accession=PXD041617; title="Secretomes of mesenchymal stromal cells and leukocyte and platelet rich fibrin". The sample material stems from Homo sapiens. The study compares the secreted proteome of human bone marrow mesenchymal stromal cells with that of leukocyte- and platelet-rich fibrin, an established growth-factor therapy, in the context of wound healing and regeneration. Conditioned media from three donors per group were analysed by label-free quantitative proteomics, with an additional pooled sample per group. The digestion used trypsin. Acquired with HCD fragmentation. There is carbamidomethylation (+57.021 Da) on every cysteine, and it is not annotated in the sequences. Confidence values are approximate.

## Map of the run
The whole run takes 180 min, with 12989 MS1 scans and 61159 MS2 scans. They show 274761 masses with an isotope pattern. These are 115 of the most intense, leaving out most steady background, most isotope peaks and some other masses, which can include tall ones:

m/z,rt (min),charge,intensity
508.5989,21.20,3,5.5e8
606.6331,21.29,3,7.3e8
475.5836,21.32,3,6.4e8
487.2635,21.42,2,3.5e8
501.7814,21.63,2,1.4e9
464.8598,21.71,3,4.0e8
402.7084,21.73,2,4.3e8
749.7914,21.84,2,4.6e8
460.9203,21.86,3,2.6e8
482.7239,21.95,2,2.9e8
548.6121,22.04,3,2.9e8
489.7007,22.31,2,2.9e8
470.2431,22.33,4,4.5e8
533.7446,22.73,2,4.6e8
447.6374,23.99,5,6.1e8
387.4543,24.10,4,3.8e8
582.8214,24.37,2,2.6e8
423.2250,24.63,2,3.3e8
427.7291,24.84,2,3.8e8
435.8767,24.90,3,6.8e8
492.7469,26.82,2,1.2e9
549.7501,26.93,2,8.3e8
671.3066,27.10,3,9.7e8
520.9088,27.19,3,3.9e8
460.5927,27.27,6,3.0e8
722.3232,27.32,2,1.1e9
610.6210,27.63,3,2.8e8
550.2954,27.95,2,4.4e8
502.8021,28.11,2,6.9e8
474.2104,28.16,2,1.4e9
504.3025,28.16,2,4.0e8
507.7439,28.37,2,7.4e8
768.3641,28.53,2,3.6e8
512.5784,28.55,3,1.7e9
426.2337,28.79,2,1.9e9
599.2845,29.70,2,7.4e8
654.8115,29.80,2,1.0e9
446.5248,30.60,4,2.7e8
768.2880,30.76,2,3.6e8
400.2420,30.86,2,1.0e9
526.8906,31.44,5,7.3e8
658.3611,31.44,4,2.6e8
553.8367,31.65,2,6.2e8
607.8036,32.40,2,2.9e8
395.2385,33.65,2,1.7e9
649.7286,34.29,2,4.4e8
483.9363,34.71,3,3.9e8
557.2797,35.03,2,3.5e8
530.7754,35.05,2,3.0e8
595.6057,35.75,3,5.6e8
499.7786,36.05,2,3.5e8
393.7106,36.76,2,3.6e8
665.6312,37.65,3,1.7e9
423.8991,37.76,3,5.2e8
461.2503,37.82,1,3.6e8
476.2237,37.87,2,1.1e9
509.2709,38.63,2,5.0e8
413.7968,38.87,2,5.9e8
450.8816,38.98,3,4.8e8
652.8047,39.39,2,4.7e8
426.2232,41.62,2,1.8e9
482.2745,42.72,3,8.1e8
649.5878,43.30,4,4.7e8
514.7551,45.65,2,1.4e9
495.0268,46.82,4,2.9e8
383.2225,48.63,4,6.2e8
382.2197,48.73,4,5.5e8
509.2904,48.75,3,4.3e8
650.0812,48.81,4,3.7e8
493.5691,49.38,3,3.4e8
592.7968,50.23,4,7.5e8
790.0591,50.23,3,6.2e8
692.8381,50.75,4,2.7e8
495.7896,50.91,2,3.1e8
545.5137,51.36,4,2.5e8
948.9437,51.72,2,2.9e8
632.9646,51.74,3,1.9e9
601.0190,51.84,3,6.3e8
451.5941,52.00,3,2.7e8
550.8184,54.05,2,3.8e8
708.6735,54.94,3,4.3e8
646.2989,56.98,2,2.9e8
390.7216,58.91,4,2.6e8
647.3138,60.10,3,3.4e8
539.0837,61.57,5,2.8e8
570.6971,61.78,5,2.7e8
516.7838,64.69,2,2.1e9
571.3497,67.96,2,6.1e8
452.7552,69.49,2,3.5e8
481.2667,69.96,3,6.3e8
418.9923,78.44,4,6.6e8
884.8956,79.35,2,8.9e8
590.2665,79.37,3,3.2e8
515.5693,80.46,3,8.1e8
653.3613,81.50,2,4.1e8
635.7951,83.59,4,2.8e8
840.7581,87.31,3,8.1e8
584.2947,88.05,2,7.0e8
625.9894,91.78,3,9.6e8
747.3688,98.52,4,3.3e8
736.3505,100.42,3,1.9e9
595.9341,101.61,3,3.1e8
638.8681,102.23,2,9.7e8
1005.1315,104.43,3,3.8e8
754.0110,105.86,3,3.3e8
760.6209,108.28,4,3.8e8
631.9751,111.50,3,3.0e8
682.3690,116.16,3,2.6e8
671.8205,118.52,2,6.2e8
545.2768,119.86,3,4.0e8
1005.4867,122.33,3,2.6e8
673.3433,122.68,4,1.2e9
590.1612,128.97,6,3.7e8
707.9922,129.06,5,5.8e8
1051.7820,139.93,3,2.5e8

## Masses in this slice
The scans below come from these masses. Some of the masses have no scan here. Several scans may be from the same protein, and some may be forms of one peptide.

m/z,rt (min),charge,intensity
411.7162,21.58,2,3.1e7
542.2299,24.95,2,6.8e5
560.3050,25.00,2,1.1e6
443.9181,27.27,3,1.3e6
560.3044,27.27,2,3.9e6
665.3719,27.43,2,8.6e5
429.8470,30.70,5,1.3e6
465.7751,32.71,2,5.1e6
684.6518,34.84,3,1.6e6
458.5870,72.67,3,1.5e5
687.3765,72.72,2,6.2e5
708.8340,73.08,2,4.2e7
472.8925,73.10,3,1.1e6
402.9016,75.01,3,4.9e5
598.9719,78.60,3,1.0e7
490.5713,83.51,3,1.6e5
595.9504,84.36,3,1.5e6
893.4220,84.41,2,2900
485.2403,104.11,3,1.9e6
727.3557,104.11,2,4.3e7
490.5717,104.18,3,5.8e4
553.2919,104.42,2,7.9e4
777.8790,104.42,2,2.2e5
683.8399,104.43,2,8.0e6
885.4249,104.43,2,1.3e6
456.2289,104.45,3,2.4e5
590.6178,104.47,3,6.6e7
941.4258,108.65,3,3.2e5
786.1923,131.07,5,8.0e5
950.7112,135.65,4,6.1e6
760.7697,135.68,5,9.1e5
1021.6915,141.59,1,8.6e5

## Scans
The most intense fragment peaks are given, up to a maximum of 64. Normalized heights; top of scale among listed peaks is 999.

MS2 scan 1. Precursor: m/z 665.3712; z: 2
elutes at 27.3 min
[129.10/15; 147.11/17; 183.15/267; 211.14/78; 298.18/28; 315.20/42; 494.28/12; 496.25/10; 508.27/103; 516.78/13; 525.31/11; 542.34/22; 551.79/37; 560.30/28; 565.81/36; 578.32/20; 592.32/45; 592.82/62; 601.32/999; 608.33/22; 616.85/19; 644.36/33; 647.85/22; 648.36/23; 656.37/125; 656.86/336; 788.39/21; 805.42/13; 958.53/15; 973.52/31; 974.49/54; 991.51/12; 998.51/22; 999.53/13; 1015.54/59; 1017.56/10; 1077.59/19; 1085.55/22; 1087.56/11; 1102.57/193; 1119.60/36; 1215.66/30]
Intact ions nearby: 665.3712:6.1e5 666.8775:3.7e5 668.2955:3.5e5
Ion assignments: 656.86 is precursor-NH3^2+, 183.15 is a2, 1102.57 is y11-NH3, 656.37 is precursor-H2O^2+, 508.27 is b10^2+, 211.14 is b2, 592.82 is b12^2+ iso1, 1015.54 is b10, 592.32 is b12^2+, 315.20 is y3, 551.79 is y11-NH3^2+, 1119.60 is y11, 1215.66 is y12-NH3, 298.18 is b3, 560.30 is y11^2+, 542.34 is y5, 608.33 is y12-NH3^2+, 998.51 is b10-NH3, 616.85 is y12^2+, 147.11 is y1, 129.10 is y1-H2O, 958.53 is y9-NH3, 516.78 is y10^2+, 525.31 is y5-NH3
Candidate sequences:
#1 PISGGGYRARPAK, 99%

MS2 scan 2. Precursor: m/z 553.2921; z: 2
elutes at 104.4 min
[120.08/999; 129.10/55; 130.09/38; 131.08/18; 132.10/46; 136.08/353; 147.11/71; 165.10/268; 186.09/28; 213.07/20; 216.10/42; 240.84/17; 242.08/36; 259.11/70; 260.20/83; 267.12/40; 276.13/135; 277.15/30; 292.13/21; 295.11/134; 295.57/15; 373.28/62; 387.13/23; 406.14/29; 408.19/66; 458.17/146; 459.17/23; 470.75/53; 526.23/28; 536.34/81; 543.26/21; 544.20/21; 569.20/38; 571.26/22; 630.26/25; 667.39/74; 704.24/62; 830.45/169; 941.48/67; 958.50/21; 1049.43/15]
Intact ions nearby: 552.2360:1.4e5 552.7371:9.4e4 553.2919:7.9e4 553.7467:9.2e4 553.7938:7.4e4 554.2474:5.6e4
Ion assignments: 120.08 is immonium F, 136.08 is immonium Y, 830.45 is y6, 458.17 is int. YMY, 276.13 is b2, 295.11 is int. YM, 260.20 is y2, 536.34 is y4, 667.39 is y5, 147.11 is y1, 259.11 is b2-NH3, 941.48 is y7-NH3, 408.19 is int. MYL, 373.28 is y3, 129.10 is y1-H2O, 267.12 is int. YM-CO, 130.09 is y1-NH3, 277.15 is int. YL, 571.26 is int. YMYL, 958.50 is y7, 292.13 is int. QY
Candidate sequences:
#1 FQYMYLLK, 99%

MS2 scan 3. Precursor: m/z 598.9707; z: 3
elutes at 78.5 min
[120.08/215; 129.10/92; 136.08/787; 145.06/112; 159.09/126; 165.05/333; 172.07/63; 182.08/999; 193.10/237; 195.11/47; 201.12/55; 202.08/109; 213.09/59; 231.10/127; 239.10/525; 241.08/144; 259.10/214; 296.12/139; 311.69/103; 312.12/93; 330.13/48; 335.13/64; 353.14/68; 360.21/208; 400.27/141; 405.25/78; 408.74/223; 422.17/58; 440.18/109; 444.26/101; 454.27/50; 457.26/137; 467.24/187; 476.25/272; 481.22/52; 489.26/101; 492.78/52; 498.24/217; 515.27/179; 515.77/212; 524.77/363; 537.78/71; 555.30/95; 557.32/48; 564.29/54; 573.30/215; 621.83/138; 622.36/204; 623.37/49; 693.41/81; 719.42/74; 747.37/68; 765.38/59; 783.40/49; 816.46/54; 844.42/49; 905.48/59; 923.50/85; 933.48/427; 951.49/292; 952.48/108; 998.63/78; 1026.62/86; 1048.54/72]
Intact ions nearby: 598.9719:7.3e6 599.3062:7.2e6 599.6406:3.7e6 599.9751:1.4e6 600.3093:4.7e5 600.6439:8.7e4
Ion assignments: 182.08 is y1, 136.08 is immonium Y, 239.10 is y2, 933.48 is b9-H2O, 524.77 is b10^2+, 951.49 is b9, 476.25 is b9^2+, 573.30 is b11^2+, 515.77 is b10-H2O^2+, 467.24 is b9-H2O^2+, 241.08 is b2-H2O, 296.12 is y3, 621.83 is b12^2+, 231.10 is a2, 145.06 is int. SG, 202.08 is int. SGG, 440.18 is y5, 312.12 is b3-H2O, 923.50 is a9, 1048.54 is b10, 353.14 is y4, 747.37 is y8, 335.13 is y4-H2O, 172.07 is int. GGG, 765.38 is b7-H2O, 422.17 is y5-H2O, 201.12 is int. SL, 564.29 is b11-H2O^2+, 454.27 is int. PSLR, 844.42 is y9, 783.40 is b7, 330.13 is b3, 195.11 is int. PP
Candidate sequences:
#1 EEAPSLRPAPPPISGGGY, 99%

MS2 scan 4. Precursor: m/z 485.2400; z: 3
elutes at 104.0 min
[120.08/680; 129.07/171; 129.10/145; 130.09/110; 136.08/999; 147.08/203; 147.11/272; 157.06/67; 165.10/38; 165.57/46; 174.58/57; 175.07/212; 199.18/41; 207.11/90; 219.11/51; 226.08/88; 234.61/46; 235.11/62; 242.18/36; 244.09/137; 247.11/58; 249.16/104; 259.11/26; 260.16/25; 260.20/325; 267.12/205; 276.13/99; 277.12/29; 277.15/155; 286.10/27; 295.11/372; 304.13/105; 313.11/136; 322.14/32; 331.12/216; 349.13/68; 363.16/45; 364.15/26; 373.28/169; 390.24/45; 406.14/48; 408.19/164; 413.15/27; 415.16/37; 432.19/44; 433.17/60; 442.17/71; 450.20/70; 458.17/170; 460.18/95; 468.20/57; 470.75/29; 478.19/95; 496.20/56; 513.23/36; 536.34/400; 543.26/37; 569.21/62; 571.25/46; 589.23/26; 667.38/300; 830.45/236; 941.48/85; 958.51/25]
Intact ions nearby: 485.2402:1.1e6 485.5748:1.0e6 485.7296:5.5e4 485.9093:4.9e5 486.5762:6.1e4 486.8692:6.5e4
Relative to scan 2, the neutral mass is about 348.13 Da heavier. Shared peaks include scan 2's y1, y2, y3, y4, y5, y6 and y7.
Ion assignments: 136.08 is immonium Y, 120.08 is immonium F, 536.34 is y4, 295.11 is int. YM, 260.20 is y2, 667.38 is y5, 147.11 is y1, 830.45 is y6, 331.12 is b4-H2O, 175.07 is b2, 267.12 is int. YM-CO, 147.08 is a2, 458.17 is int. YMY, 373.28 is y3, 408.19 is int. MYL, 277.15 is int. YL, 129.10 is y1-H2O, 244.09 is b3-H2O, 130.09 is y1-NH3, 304.13 is int. SSF-H2O, 249.16 is int. YL-CO, 276.13 is int. FQ, 478.19 is b5-H2O, 207.11 is int. SF-CO, 941.48 is y7-NH3, 450.20 is int. SSFQ, 349.13 is b4, 157.06 is b2-H2O, 235.11 is int. SF, 496.20 is b5, 390.24 is int. YLL, 363.16 is int. SFQ, 242.18 is y2-H2O, 322.14 is int. SSF, 260.16 is y4-NH3^2+, 958.51 is y7
Candidate sequences:
#1 SSSSFQYMYLLK, 99%

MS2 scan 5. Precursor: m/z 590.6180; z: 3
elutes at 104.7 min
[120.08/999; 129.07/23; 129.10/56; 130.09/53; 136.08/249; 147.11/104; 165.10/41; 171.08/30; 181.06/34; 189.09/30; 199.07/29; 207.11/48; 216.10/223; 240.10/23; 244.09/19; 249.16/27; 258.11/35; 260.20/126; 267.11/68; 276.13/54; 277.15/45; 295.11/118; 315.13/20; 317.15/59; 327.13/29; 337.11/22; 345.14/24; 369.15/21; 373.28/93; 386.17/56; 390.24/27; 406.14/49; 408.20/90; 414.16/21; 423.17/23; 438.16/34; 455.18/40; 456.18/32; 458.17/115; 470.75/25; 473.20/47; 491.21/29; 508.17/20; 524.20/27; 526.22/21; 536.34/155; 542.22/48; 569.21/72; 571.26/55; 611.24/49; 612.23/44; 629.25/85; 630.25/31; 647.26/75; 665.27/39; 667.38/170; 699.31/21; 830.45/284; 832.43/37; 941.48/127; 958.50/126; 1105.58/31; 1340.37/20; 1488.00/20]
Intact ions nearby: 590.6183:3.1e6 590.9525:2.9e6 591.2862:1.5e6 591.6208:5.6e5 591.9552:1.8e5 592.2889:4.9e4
Relative to scan 4, the neutral mass is about 316.13 Da heavier. The peaks in common include scan 4's y1, y2, y3, y4, y5, y6 and y7. Moved by the same mass: scan 4's b2 to 491.21 (b5 here), b4 to 665.27 (b7 here).
Ion assignments: 120.08 is immonium F, 830.45 is y6, 136.08 is immonium Y, 216.10 is b2, 667.38 is y5, 536.34 is y4, 941.48 is y7-NH3, 958.50 is y7, 260.20 is y2, 295.11 is int. YM, 458.17 is int. YMY, 147.11 is y1, 373.28 is y3, 408.20 is int. MYL, 647.26 is b7-H2O, 267.11 is int. YM-CO, 317.15 is b3, 386.17 is b4-H2O, 129.10 is y1-H2O, 571.26 is int. YMYL, 276.13 is int. FQ, 130.09 is y1-NH3, 473.20 is b5-H2O, 277.15 is int. YL, 665.27 is b7, 1105.58 is y8, 171.08 is int. TS-H2O, 189.09 is int. TS, 199.07 is b2-NH3, 491.21 is b5, 390.24 is int. YLL, 249.16 is int. YL-CO, 423.17 is int. QYM
Candidate sequences:
#1 SQTSSSSFQYMYLLK, 99%

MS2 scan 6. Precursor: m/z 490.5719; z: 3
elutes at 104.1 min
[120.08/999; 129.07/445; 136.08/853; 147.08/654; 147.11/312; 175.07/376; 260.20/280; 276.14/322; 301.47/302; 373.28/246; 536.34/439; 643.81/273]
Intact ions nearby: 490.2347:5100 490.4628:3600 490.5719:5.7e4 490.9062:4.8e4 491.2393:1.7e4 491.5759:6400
Against scan 4, the neutral mass is about 16.00 Da heavier. The peaks in common include that scan's b2, y1, y2, y3 and y4.
Ion assignments: 120.08 is immonium F, 136.08 is immonium Y, 147.08 is a2, 536.34 is y4, 175.07 is b2, 276.14 is int. FQ, 147.11 is y1, 260.20 is y2, 373.28 is y3
Candidate sequences:
#1 SSSSFQYM[+15.9949]YLLK, 90%

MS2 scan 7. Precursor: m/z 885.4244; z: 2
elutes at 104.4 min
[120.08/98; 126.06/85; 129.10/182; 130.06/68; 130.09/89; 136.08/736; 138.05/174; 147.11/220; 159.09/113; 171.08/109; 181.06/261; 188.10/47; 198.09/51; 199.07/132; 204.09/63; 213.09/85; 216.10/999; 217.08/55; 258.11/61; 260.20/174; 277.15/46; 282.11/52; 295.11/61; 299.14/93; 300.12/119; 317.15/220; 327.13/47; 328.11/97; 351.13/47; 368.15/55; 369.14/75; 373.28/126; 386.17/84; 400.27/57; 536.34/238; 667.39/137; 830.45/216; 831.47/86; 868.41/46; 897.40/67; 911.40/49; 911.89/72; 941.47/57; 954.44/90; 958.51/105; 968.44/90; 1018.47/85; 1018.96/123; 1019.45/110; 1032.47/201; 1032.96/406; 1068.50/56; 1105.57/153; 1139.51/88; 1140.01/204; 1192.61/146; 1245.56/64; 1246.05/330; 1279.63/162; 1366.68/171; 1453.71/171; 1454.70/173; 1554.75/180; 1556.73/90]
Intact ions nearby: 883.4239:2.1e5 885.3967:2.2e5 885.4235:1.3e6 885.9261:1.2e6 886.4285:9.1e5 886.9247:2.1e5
Same neutral mass as scan 5, in a different charge state and at about the same time. The peaks in common include scan 5's y1, y2, y3, y4, y5, y6, y7 and y8.
Ion assignments: 216.10 is b2, 136.08 is immonium Y, 536.34 is y4, 147.11 is y1, 317.15 is b3, 830.45 is y6, 129.10 is y1-H2O, 1554.75 is y13, 260.20 is y2, 1454.70 is y12 iso1, 1366.68 is y11, 1453.71 is y12, 1279.63 is y10, 1105.57 is y8, 1192.61 is y9, 667.39 is y5, 199.07 is b2-NH3, 373.28 is y3, 300.12 is b3-NH3, 958.51 is y7, 120.08 is immonium F, 299.14 is b3-H2O, 130.09 is y1-NH3, 386.17 is b4-H2O, 295.11 is int. YM, 941.47 is y7-NH3, 198.09 is b2-H2O, 188.10 is a2, 277.15 is int. YL
Candidate sequences:
#1 SQTSSSSFQYMYLLK, 99%

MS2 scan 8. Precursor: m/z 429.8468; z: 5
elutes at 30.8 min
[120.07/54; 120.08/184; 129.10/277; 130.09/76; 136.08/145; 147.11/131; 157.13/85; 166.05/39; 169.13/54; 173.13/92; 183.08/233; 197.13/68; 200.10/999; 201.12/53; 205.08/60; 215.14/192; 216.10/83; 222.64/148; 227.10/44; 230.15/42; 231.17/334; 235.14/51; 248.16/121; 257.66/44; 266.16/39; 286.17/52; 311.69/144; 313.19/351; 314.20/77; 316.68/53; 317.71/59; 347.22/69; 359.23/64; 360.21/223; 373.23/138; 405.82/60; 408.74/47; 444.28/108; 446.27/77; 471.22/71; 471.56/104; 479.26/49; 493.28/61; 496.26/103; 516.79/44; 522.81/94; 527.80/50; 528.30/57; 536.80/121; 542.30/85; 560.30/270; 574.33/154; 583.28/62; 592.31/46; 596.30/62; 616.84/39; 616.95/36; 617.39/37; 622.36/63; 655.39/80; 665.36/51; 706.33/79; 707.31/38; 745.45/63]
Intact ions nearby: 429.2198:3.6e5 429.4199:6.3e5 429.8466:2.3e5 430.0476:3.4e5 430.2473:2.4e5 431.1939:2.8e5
Against scan 1, this peptide measures about 815.47 Da heavier. Recurring here: that scan's y1, y10^2+, y11^2+ and y12^2+.
Ion assignments: 129.10 is y1-H2O, 560.30 is y11^2+, 360.21 is b7^2+, 136.08 is immonium Y, 311.69 is b6^2+, 147.11 is y1, 130.09 is y1-NH3, 622.36 is b6, 201.12 is y2-NH3, 408.74 is b8^2+, 516.79 is y10^2+, 616.84 is y12^2+
Candidate sequences:
#1 PSLRPAPPPISGGGYRARPAK, 90%

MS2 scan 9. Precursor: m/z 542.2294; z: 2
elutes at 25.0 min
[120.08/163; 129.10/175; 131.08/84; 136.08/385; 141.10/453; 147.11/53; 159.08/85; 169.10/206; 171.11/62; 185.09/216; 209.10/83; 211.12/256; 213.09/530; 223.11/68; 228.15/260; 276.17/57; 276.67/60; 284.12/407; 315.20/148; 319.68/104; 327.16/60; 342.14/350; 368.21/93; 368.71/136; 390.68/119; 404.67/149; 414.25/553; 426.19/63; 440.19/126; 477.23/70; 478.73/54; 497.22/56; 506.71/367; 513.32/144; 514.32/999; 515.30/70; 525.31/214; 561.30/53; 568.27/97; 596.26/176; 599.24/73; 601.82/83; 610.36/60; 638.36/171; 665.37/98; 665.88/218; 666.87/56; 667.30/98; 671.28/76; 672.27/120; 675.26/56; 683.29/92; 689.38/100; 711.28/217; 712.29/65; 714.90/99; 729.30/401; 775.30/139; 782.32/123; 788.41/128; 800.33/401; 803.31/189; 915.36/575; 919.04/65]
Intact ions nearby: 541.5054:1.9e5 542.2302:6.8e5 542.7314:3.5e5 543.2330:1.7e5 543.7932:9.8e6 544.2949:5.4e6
Ion assignments: 915.36 is y9, 141.10 is a2, 284.12 is b3, 800.33 is y8, 729.30 is y7, 506.71 is y10^2+, 342.14 is y3, 711.28 is y7-H2O, 169.10 is b2, 440.19 is b9^2+, 782.32 is y8-H2O, 672.27 is y6
Candidate sequences:
#1 APDAGGCLHAD, 99%

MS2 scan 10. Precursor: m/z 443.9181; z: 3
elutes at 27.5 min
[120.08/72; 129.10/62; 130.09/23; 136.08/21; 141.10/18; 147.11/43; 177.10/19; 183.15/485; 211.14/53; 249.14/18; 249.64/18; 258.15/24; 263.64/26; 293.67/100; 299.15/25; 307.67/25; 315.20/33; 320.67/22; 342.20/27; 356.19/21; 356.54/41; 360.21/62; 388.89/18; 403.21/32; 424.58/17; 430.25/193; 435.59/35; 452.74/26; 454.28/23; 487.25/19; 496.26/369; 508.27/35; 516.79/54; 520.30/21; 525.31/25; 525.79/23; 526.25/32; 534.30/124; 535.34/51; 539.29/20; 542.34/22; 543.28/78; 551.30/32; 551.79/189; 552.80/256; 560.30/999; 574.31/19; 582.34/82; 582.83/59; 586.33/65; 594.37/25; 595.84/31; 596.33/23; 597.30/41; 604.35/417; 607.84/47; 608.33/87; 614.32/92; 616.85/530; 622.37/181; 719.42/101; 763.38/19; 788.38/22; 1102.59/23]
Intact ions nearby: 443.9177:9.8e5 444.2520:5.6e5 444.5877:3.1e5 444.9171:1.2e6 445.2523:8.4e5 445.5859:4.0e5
The same neutral mass as scan 1, at another charge and at about the same time. Recurring here: scan 1's b2, b10^2+, y1, y3, y5, y10^2+, y11^2+ and y12^2+.
Ion assignments: 560.30 is y11^2+, 616.85 is y12^2+, 183.15 is a2, 551.79 is y11-NH3^2+, 608.33 is y12-NH3^2+, 129.10 is y1-H2O, 516.79 is y10^2+, 211.14 is b2, 607.84 is y12-H2O^2+, 147.11 is y1, 508.27 is b10^2+, 315.20 is y3, 551.30 is y11-H2O^2+, 525.31 is y5-NH3, 454.28 is y4-NH3, 130.09 is y1-NH3, 542.34 is y5, 136.08 is immonium Y
Candidate sequences:
#1 PISGGGYRARPAK, 99%

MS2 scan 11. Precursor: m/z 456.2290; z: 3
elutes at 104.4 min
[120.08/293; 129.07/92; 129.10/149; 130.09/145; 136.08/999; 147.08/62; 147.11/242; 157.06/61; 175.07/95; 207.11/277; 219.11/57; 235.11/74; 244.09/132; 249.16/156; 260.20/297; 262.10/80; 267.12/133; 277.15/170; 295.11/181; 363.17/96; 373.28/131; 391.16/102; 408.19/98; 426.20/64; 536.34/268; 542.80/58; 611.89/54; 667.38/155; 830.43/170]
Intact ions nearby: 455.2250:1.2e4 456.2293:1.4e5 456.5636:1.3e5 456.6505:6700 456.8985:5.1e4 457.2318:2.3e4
Against scan 4, this peptide measures about 87.03 Da lighter. Shared peaks include scan 4's b2, y1, y2, y3, y4 and y5. Moved by the same mass: that scan's b4 to 262.10 (b3 here).
Ion assignments: 136.08 is immonium Y, 260.20 is y2, 120.08 is immonium F, 207.11 is int. SF-CO, 536.34 is y4, 147.11 is y1, 295.11 is int. YM, 277.15 is int. YL, 249.16 is int. YL-CO, 667.38 is y5, 129.10 is y1-H2O, 130.09 is y1-NH3, 267.12 is int. YM-CO, 244.09 is b3-H2O, 373.28 is y3, 391.16 is b4-H2O, 408.19 is int. MYL, 363.17 is int. SFQ, 175.07 is b2, 262.10 is b3, 235.11 is int. SF, 147.08 is a2, 157.06 is b2-H2O
Candidate sequences:
#1 SSSFQYMYLLK, 99%

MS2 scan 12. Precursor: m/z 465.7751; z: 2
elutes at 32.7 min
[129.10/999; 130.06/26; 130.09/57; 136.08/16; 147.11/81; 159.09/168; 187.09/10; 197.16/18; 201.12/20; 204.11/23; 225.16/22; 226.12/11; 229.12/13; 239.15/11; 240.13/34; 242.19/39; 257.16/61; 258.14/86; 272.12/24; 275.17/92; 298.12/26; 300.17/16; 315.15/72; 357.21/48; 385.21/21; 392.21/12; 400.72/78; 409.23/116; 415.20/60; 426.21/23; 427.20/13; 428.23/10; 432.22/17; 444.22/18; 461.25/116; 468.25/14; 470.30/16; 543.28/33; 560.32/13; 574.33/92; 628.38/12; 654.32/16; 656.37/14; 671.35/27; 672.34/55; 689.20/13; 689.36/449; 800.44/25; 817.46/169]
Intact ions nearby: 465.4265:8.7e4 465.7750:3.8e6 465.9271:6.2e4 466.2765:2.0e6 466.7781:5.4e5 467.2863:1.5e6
Ion assignments: 129.10 is y1-H2O, 689.36 is y5, 817.46 is y6, 159.09 is immonium W, 409.23 is y6^2+, 461.25 is y3, 275.17 is y2, 574.33 is y4, 258.14 is y2-NH3, 147.11 is y1, 400.72 is y6-NH3^2+, 315.15 is int. WQ, 257.16 is y2-H2O, 415.20 is int. DLW, 130.09 is y1-NH3, 672.34 is y5-NH3, 357.21 is b3, 242.19 is b2, 671.35 is y5-H2O, 225.16 is b2-NH3, 201.12 is int. DL-CO, 444.22 is y3-NH3, 470.30 is b4, 300.17 is int. LW, 656.37 is b5, 229.12 is int. DL, 628.38 is a5
Candidate sequences:
#1 LKDLWQK, 99%

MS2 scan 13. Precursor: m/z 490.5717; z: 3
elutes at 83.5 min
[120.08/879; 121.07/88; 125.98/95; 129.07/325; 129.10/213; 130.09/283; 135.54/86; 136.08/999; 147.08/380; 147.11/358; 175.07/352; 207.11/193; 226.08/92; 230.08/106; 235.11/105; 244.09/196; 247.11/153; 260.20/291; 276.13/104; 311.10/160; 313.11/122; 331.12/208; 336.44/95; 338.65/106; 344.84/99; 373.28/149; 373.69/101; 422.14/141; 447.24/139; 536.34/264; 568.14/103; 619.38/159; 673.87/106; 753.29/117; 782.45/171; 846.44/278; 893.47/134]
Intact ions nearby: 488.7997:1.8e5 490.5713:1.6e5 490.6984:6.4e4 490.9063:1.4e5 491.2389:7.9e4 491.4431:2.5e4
The same precursor as scan 6, but 21 min earlier. Shared peaks include that scan's b2, y1, y2, y3 and y4.
Ion assignments: 136.08 is immonium Y, 120.08 is immonium F, 147.08 is a2, 147.11 is y1, 175.07 is b2, 260.20 is y2, 130.09 is y1-NH3, 846.44 is y6, 536.34 is y4, 129.10 is y1-H2O, 331.12 is b4-H2O, 244.09 is b3-H2O, 207.11 is int. SF-CO, 311.10 is int. YM[+15.9949], 619.38 is y5-CH4SO, 373.28 is y3, 235.11 is int. SF, 276.13 is int. FQ
Candidate sequences:
#1 SSSSFQYM[+15.9949]YLLK, 99%

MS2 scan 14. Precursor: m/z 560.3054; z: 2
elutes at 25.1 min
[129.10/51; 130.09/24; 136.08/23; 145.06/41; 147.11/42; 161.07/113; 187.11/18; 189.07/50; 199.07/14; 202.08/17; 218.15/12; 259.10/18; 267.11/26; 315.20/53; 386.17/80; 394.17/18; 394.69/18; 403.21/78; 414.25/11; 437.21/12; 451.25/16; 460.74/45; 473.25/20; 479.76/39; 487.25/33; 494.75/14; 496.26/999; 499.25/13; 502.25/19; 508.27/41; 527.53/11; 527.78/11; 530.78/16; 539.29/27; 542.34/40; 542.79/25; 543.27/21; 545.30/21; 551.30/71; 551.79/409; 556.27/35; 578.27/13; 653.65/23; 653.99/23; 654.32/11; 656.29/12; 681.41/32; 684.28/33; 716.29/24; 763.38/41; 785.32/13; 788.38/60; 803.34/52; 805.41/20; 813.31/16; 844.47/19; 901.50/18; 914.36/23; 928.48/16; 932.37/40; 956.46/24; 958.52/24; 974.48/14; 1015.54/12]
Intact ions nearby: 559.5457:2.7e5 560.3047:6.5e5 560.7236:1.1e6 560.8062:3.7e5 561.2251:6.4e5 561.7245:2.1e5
Compared with scan 1, the neutral mass is about 210.13 Da lighter. Recurring here: scan 1's y1, y3 and y5. Moved by the same mass, divided by the ion's charge: that scan's b10 to 805.41 (b8 here), b10^2+ to 403.21 (b8^2+ here), b12^2+ to 487.25 (b10^2+ here).
Ion assignments: 551.79 is precursor-NH3^2+, 403.21 is b8^2+, 551.30 is precursor-H2O^2+, 788.38 is b8-NH3, 315.20 is y3, 129.10 is y1-H2O, 147.11 is y1, 508.27 is y10-NH3^2+, 145.06 is b2, 542.34 is y5, 479.76 is y9-NH3^2+, 487.25 is b10^2+, 681.41 is y6-NH3, 130.09 is y1-NH3, 956.46 is b10-NH3, 958.52 is y9-NH3, 136.08 is immonium Y, 805.41 is b8, 844.47 is y7-NH3, 901.50 is y8-NH3, 394.69 is b8-NH3^2+, 259.10 is b4, 202.08 is b3, 451.25 is y8-NH3^2+, 578.27 is b6, 1015.54 is y10-NH3, 218.15 is y2
Candidate sequences:
#1 SGGGYRARPAK, 99%

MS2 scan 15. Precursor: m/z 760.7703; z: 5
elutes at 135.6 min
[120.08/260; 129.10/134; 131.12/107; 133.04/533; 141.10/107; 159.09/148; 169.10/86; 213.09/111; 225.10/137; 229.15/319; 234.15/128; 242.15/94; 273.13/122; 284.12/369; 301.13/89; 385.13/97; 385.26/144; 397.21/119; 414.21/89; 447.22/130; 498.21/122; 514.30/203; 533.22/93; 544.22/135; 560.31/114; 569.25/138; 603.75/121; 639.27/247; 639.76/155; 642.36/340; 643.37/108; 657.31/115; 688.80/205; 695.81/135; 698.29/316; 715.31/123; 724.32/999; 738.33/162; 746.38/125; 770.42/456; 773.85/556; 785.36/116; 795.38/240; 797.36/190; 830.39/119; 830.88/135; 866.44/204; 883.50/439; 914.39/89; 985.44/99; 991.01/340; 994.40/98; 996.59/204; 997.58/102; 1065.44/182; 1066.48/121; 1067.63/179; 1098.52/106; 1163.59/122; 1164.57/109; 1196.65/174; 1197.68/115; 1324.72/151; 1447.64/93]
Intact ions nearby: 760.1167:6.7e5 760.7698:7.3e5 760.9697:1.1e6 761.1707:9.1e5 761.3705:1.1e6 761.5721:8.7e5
Ion assignments: 724.32 is b15^2+, 773.85 is b16^2+, 133.04 is immonium C(cam), 770.42 is y6, 883.50 is y7, 284.12 is b3, 642.36 is y5, 991.01 is y17^2+, 229.15 is y2, 639.27 is b13^2+, 996.59 is y8, 514.30 is y4, 1065.44 is b11, 1067.63 is y9, 1196.65 is y10, 1324.72 is y11, 385.26 is y3, 695.81 is b14^2+, 830.88 is b17^2+ iso1, 544.22 is int. PTGCQ, 715.31 is b15-H2O^2+, 830.39 is b17^2+, 213.09 is int. PD, 141.10 is a2, 242.15 is int. QL, 1447.64 is b15, 533.22 is b11^2+, 414.21 is int. QER, 169.10 is b2
Candidate sequences:
#1 APDAGGCLHADPDLGVLCPTGCQLQEALLQQERPI, 98%

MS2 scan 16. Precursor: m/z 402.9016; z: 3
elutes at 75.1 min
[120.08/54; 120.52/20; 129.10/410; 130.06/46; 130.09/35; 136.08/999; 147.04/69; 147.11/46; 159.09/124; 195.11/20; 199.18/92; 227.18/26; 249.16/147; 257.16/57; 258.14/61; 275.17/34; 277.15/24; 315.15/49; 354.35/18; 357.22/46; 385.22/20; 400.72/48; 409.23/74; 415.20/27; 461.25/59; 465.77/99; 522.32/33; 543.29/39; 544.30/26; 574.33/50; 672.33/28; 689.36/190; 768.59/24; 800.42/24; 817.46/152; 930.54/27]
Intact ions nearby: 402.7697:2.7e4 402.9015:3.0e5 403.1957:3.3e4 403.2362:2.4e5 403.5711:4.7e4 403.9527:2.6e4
Relative to scan 12, the neutral mass is about 276.15 Da heavier. Shared peaks include that scan's y1, y2, y3, y4, y5, y6 and y6^2+.
Ion assignments: 136.08 is immonium Y, 129.10 is y1-H2O, 689.36 is y5, 817.46 is y6, 249.16 is a2, 159.09 is immonium W, 465.77 is y7^2+, 199.18 is int. LL-CO, 409.23 is y6^2+, 258.14 is y2-NH3, 461.25 is y3, 257.16 is y2-H2O, 574.33 is y4, 315.15 is int. WQ, 400.72 is y6-NH3^2+, 147.11 is y1, 357.22 is int. LKD, 130.09 is y1-NH3, 275.17 is y2, 522.32 is y8^2+, 672.33 is y5-NH3, 415.20 is int. DLW, 930.54 is y7, 227.18 is int. LL, 277.15 is b2
Candidate sequences:
#1 YLLKDLWQK, 99%

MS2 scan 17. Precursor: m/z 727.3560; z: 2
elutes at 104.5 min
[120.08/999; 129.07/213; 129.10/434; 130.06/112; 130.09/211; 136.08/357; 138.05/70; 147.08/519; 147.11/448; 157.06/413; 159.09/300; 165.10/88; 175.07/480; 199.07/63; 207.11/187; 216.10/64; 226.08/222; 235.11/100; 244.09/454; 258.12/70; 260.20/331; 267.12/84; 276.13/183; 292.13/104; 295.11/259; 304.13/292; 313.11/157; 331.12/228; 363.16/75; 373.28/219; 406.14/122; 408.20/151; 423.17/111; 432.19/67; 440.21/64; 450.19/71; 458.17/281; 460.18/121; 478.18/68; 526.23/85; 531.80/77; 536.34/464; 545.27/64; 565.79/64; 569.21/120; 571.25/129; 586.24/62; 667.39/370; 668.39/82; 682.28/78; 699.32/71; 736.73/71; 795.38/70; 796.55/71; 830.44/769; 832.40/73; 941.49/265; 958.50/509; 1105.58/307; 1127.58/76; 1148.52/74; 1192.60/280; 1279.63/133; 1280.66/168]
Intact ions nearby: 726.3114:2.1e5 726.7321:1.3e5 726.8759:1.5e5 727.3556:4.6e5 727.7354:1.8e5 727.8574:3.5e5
The same neutral mass as scan 4, at another charge and at about the same time. Shared peaks include scan 4's b2, y1, y2, y3, y4, y5, y6 and y7.
Ion assignments: 120.08 is immonium F, 830.44 is y6, 147.08 is a2, 958.50 is y7, 175.07 is b2, 536.34 is y4, 244.09 is b3-H2O, 147.11 is y1, 129.10 is y1-H2O, 157.06 is b2-H2O, 667.39 is y5, 136.08 is immonium Y, 260.20 is y2, 1105.58 is y8, 458.17 is int. YMY, 1192.60 is y9, 941.49 is y7-NH3, 295.11 is int. YM, 331.12 is b4-H2O, 373.28 is y3, 130.09 is y1-NH3, 207.11 is int. SF-CO, 276.13 is int. FQ, 408.20 is int. MYL, 1279.63 is y10, 423.17 is int. QYM, 292.13 is int. QY, 235.11 is int. SF, 363.16 is int. SFQ, 450.19 is int. SSFQ
Candidate sequences:
#1 SSSSFQYMYLLK, 99%

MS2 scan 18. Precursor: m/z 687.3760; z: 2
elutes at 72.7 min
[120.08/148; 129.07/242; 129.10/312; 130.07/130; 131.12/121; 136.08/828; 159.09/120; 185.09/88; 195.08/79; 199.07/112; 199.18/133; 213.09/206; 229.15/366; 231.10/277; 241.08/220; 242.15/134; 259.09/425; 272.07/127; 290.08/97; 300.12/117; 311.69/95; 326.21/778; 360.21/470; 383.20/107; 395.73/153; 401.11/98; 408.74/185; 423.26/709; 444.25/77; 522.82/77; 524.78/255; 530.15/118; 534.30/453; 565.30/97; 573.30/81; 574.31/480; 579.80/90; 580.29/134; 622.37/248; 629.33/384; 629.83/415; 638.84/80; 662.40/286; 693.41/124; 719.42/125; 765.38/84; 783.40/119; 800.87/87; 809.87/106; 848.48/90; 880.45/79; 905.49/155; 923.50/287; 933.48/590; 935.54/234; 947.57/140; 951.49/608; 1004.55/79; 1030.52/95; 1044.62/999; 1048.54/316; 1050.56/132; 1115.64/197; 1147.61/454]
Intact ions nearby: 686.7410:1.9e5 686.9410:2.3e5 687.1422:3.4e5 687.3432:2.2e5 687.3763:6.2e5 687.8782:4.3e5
Against scan 3, this peptide measures about 421.15 Da lighter. Recurring here: scan 3's b7, b9, b10, b10^2+ and b11^2+. Moved by the same mass: that scan's y9 to 423.26 (y4 here).
Ion assignments: 1044.62 is y10, 326.21 is y3, 423.26 is y4, 951.49 is b9, 933.48 is b9-H2O, 259.09 is b2, 229.15 is y2, 1048.54 is b10, 923.50 is a9, 231.10 is a2, 524.78 is b10^2+, 622.37 is int. PSLRPA, 241.08 is b2-H2O, 947.57 is y9, 783.40 is b7, 383.20 is b7-H2O^2+, 1030.52 is b10-H2O, 185.09 is int. PS, 573.30 is b11^2+, 880.45 is b8, 522.82 is y10^2+
Candidate sequences:
#1 EEAPSLRPAPPPI, 99%

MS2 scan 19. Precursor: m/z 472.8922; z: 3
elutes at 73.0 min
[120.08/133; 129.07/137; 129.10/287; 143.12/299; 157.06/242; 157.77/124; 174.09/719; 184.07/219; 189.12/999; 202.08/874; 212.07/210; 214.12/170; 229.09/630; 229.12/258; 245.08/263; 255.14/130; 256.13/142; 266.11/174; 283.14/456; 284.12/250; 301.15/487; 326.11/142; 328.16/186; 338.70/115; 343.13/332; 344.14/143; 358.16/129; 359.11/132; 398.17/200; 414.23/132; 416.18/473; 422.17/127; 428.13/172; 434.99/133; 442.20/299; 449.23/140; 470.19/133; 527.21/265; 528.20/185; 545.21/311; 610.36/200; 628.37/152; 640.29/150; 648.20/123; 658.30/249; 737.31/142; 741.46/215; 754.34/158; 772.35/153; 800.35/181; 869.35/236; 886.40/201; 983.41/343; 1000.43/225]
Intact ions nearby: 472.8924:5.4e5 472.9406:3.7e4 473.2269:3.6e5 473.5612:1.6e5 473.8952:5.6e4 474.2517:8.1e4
Ion assignments: 189.12 is y2, 202.08 is b2, 174.09 is a2, 229.09 is int. NN, 301.15 is b3, 416.18 is b4, 283.14 is b3-H2O, 983.41 is b9-NH3, 442.20 is int. NNNV, 527.21 is b5-H2O, 245.08 is int. DE, 229.12 is int. VE, 284.12 is b3-NH3, 658.30 is b6, 1000.43 is b9, 184.07 is b2-H2O, 398.17 is b4-H2O, 328.16 is int. NNV, 214.12 is int. NV, 772.35 is b7, 344.14 is int. VDE, 358.16 is int. DEL
Candidate sequences:
#1 NSVDELNNNVEAV, 99%

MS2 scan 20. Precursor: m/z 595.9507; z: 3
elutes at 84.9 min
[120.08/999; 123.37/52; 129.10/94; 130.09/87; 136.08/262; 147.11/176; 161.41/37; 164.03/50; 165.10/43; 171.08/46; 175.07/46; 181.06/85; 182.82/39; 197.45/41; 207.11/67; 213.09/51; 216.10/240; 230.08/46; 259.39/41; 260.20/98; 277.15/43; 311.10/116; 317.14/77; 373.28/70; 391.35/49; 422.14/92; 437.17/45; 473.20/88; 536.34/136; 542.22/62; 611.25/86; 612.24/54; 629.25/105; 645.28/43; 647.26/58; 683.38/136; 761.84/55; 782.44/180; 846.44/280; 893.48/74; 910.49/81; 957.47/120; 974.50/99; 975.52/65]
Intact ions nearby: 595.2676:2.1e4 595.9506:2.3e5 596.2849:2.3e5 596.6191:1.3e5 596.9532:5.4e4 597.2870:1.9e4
Against scan 7, the neutral mass is about 16.00 Da heavier. Shared peaks include scan 7's b2, b3, y1, y2, y3 and y4. Moved by the same mass: that scan's y5 to 683.38, y6 to 846.44, y7 to 974.50.
Ion assignments: 120.08 is immonium F, 846.44 is y6, 136.08 is immonium Y, 216.10 is b2, 782.44 is y6-CH4SO, 147.11 is y1, 683.38 is y5, 536.34 is y4, 957.47 is y7-NH3, 311.10 is int. YM[+15.9949], 974.50 is y7, 260.20 is y2, 129.10 is y1-H2O, 473.20 is b5-H2O, 130.09 is y1-NH3, 317.14 is b3, 373.28 is y3, 647.26 is b7-H2O, 175.07 is int. SS, 277.15 is int. YL
Candidate sequences:
#1 SQTSSSSFQYM[+15.9949]YLLK, 99%

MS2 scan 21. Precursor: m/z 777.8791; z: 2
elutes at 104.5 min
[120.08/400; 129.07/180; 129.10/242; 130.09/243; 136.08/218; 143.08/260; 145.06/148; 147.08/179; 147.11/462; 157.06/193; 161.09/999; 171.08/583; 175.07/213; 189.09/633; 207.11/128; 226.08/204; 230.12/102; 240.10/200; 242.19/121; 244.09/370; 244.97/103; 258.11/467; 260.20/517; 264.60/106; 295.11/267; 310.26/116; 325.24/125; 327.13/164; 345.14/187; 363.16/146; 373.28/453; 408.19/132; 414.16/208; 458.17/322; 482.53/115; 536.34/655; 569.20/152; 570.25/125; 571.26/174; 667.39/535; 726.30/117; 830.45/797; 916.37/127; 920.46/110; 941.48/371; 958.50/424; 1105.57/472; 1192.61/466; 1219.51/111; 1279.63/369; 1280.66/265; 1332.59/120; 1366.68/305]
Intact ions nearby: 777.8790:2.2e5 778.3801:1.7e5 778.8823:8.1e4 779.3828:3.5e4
Against scan 4, the neutral mass is about 101.05 Da heavier. Recurring here: scan 4's y1, y2, y3, y4, y5, y6 and y7.
Ion assignments: 161.09 is a2, 830.45 is y6, 536.34 is y4, 189.09 is b2, 171.08 is b2-H2O, 667.39 is y5, 260.20 is y2, 1105.57 is y8, 258.11 is b3-H2O, 1192.61 is y9, 147.11 is y1, 373.28 is y3, 958.50 is y7, 120.08 is immonium F, 941.48 is y7-NH3, 1279.63 is y10, 458.17 is int. YMY, 1366.68 is y11, 295.11 is int. YM, 130.09 is y1-NH3, 129.10 is y1-H2O, 136.08 is immonium Y, 175.07 is int. SS, 157.06 is int. SS-H2O, 345.14 is b4-H2O, 147.08 is int. SS-CO, 571.26 is int. YMYL, 242.19 is y2-H2O
Candidate sequences:
#1 TSSSSFQYMYLLK, 99%

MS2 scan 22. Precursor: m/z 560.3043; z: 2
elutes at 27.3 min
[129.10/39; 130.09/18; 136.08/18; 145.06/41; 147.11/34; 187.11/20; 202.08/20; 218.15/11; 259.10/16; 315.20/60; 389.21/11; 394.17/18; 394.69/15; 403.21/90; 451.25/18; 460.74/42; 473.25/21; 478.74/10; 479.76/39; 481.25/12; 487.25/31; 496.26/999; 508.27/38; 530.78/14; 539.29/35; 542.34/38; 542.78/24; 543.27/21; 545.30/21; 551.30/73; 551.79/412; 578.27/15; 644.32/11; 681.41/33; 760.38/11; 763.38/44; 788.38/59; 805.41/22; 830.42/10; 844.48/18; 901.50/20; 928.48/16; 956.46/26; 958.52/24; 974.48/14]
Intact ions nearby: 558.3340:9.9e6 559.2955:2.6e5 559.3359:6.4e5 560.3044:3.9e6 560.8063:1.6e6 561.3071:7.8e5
Same precursor as scan 14, but 2 min later. Shared peaks include that scan's b6, b8, b8^2+, b10^2+, y1, y2, y3 and y5.
Ion assignments: 551.79 is precursor-NH3^2+, 403.21 is b8^2+, 551.30 is precursor-H2O^2+, 315.20 is y3, 788.38 is b8-NH3, 145.06 is b2, 129.10 is y1-H2O, 479.76 is y9-NH3^2+, 542.34 is y5, 508.27 is y10-NH3^2+, 147.11 is y1, 681.41 is y6-NH3, 487.25 is b10^2+, 956.46 is b10-NH3, 958.52 is y9-NH3, 805.41 is b8, 202.08 is b3, 901.50 is y8-NH3, 136.08 is immonium Y, 130.09 is y1-NH3, 451.25 is y8-NH3^2+, 844.48 is y7-NH3, 259.10 is b4, 578.27 is b6, 394.69 is b8-NH3^2+, 218.15 is y2, 478.74 is b10-NH3^2+
Candidate sequences:
#1 SGGGYRARPAK, 99%

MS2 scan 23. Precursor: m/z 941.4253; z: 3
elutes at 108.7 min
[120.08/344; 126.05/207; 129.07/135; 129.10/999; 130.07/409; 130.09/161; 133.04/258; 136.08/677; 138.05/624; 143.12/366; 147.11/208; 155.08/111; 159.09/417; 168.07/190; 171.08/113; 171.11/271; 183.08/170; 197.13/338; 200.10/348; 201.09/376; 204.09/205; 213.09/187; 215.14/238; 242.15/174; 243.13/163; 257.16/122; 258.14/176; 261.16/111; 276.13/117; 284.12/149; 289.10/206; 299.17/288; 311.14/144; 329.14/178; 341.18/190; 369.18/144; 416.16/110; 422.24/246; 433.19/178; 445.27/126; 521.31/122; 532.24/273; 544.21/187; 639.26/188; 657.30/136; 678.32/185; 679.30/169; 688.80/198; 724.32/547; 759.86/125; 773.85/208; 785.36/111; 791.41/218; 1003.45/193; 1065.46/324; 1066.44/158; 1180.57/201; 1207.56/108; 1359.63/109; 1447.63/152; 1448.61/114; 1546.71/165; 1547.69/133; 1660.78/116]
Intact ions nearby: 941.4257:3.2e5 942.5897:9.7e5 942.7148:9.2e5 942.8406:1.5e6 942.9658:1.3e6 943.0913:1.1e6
Compared with scan 15, the neutral mass is about 977.56 Da lighter. The peaks in common include that scan's b3, b11, b13^2+, b15, b15^2+ and b16^2+.
Ion assignments: 724.32 is b15^2+, 201.09 is y2-H2O, 1065.46 is b11, 133.04 is immonium C(cam), 773.85 is b16^2+, 1003.45 is y9, 639.26 is b13^2+, 329.14 is y3-H2O, 1546.71 is b16, 1447.63 is b15, 284.12 is b3, 1660.78 is y15
Candidate sequences:
#1 APDAGGCLHADPDLGVLCPTGCQLQEA, 90%

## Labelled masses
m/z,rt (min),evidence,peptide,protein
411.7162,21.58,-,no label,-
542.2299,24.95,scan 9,APDAGGCLHAD,FGB
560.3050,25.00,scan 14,SGGGYRARPAK,FGB
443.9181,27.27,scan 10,PISGGGYRARPAK,FGB
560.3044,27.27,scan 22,SGGGYRARPAK,FGB
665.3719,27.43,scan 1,PISGGGYRARPAK,FGB
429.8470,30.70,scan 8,PSLRPAPPPISGGGYRARPAK,FGB
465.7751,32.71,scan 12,LKDLWQK,FGB
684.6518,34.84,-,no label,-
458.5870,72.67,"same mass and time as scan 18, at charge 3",EEAPSLRPAPPPI,FGB
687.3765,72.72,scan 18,EEAPSLRPAPPPI,FGB
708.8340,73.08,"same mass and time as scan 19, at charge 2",NSVDELNNNVEAV,FGB
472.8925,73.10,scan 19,NSVDELNNNVEAV,FGB
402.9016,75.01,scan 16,YLLKDLWQK,FGB
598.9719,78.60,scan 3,EEAPSLRPAPPPISGGGY,FGB
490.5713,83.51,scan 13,SSSSFQYM[+15.9949]YLLK,FGB
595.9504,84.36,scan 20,SQTSSSSFQYM[+15.9949]YLLK,FGB
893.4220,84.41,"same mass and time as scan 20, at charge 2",SQTSSSSFQYM[+15.9949]YLLK,FGB
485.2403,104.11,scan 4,SSSSFQYMYLLK,FGB
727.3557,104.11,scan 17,SSSSFQYMYLLK,FGB
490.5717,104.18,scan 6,SSSSFQYM[+15.9949]YLLK,FGB
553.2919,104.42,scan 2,FQYMYLLK,FGB
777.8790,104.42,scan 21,TSSSSFQYMYLLK,FGB
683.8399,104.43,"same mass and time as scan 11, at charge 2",SSSFQYMYLLK,FGB
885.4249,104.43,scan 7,SQTSSSSFQYMYLLK,FGB
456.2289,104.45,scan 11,SSSFQYMYLLK,FGB
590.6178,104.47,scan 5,SQTSSSSFQYMYLLK,FGB
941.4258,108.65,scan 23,APDAGGCLHADPDLGVLCPTGCQLQEA,FGB
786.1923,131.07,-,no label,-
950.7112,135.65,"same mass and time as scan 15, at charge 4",APDAGGCLHADPDLGVLCPTGCQLQEALLQQERPI,FGB
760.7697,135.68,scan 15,APDAGGCLHADPDLGVLCPTGCQLQEALLQQERPI,FGB
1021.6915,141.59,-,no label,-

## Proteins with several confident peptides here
- Scans 1, 2, 3, 4, 5, 6, 7, 8, 9, 10, 11, 12, 13, 14, 15, 16, 17, 18, 19, 20, 21, 22 and 23: 16 peptides of Fibrinogen beta chain (FGB, P02675). These scans cover residues 54-77, 89-123 and 125-157 of its 491 residues.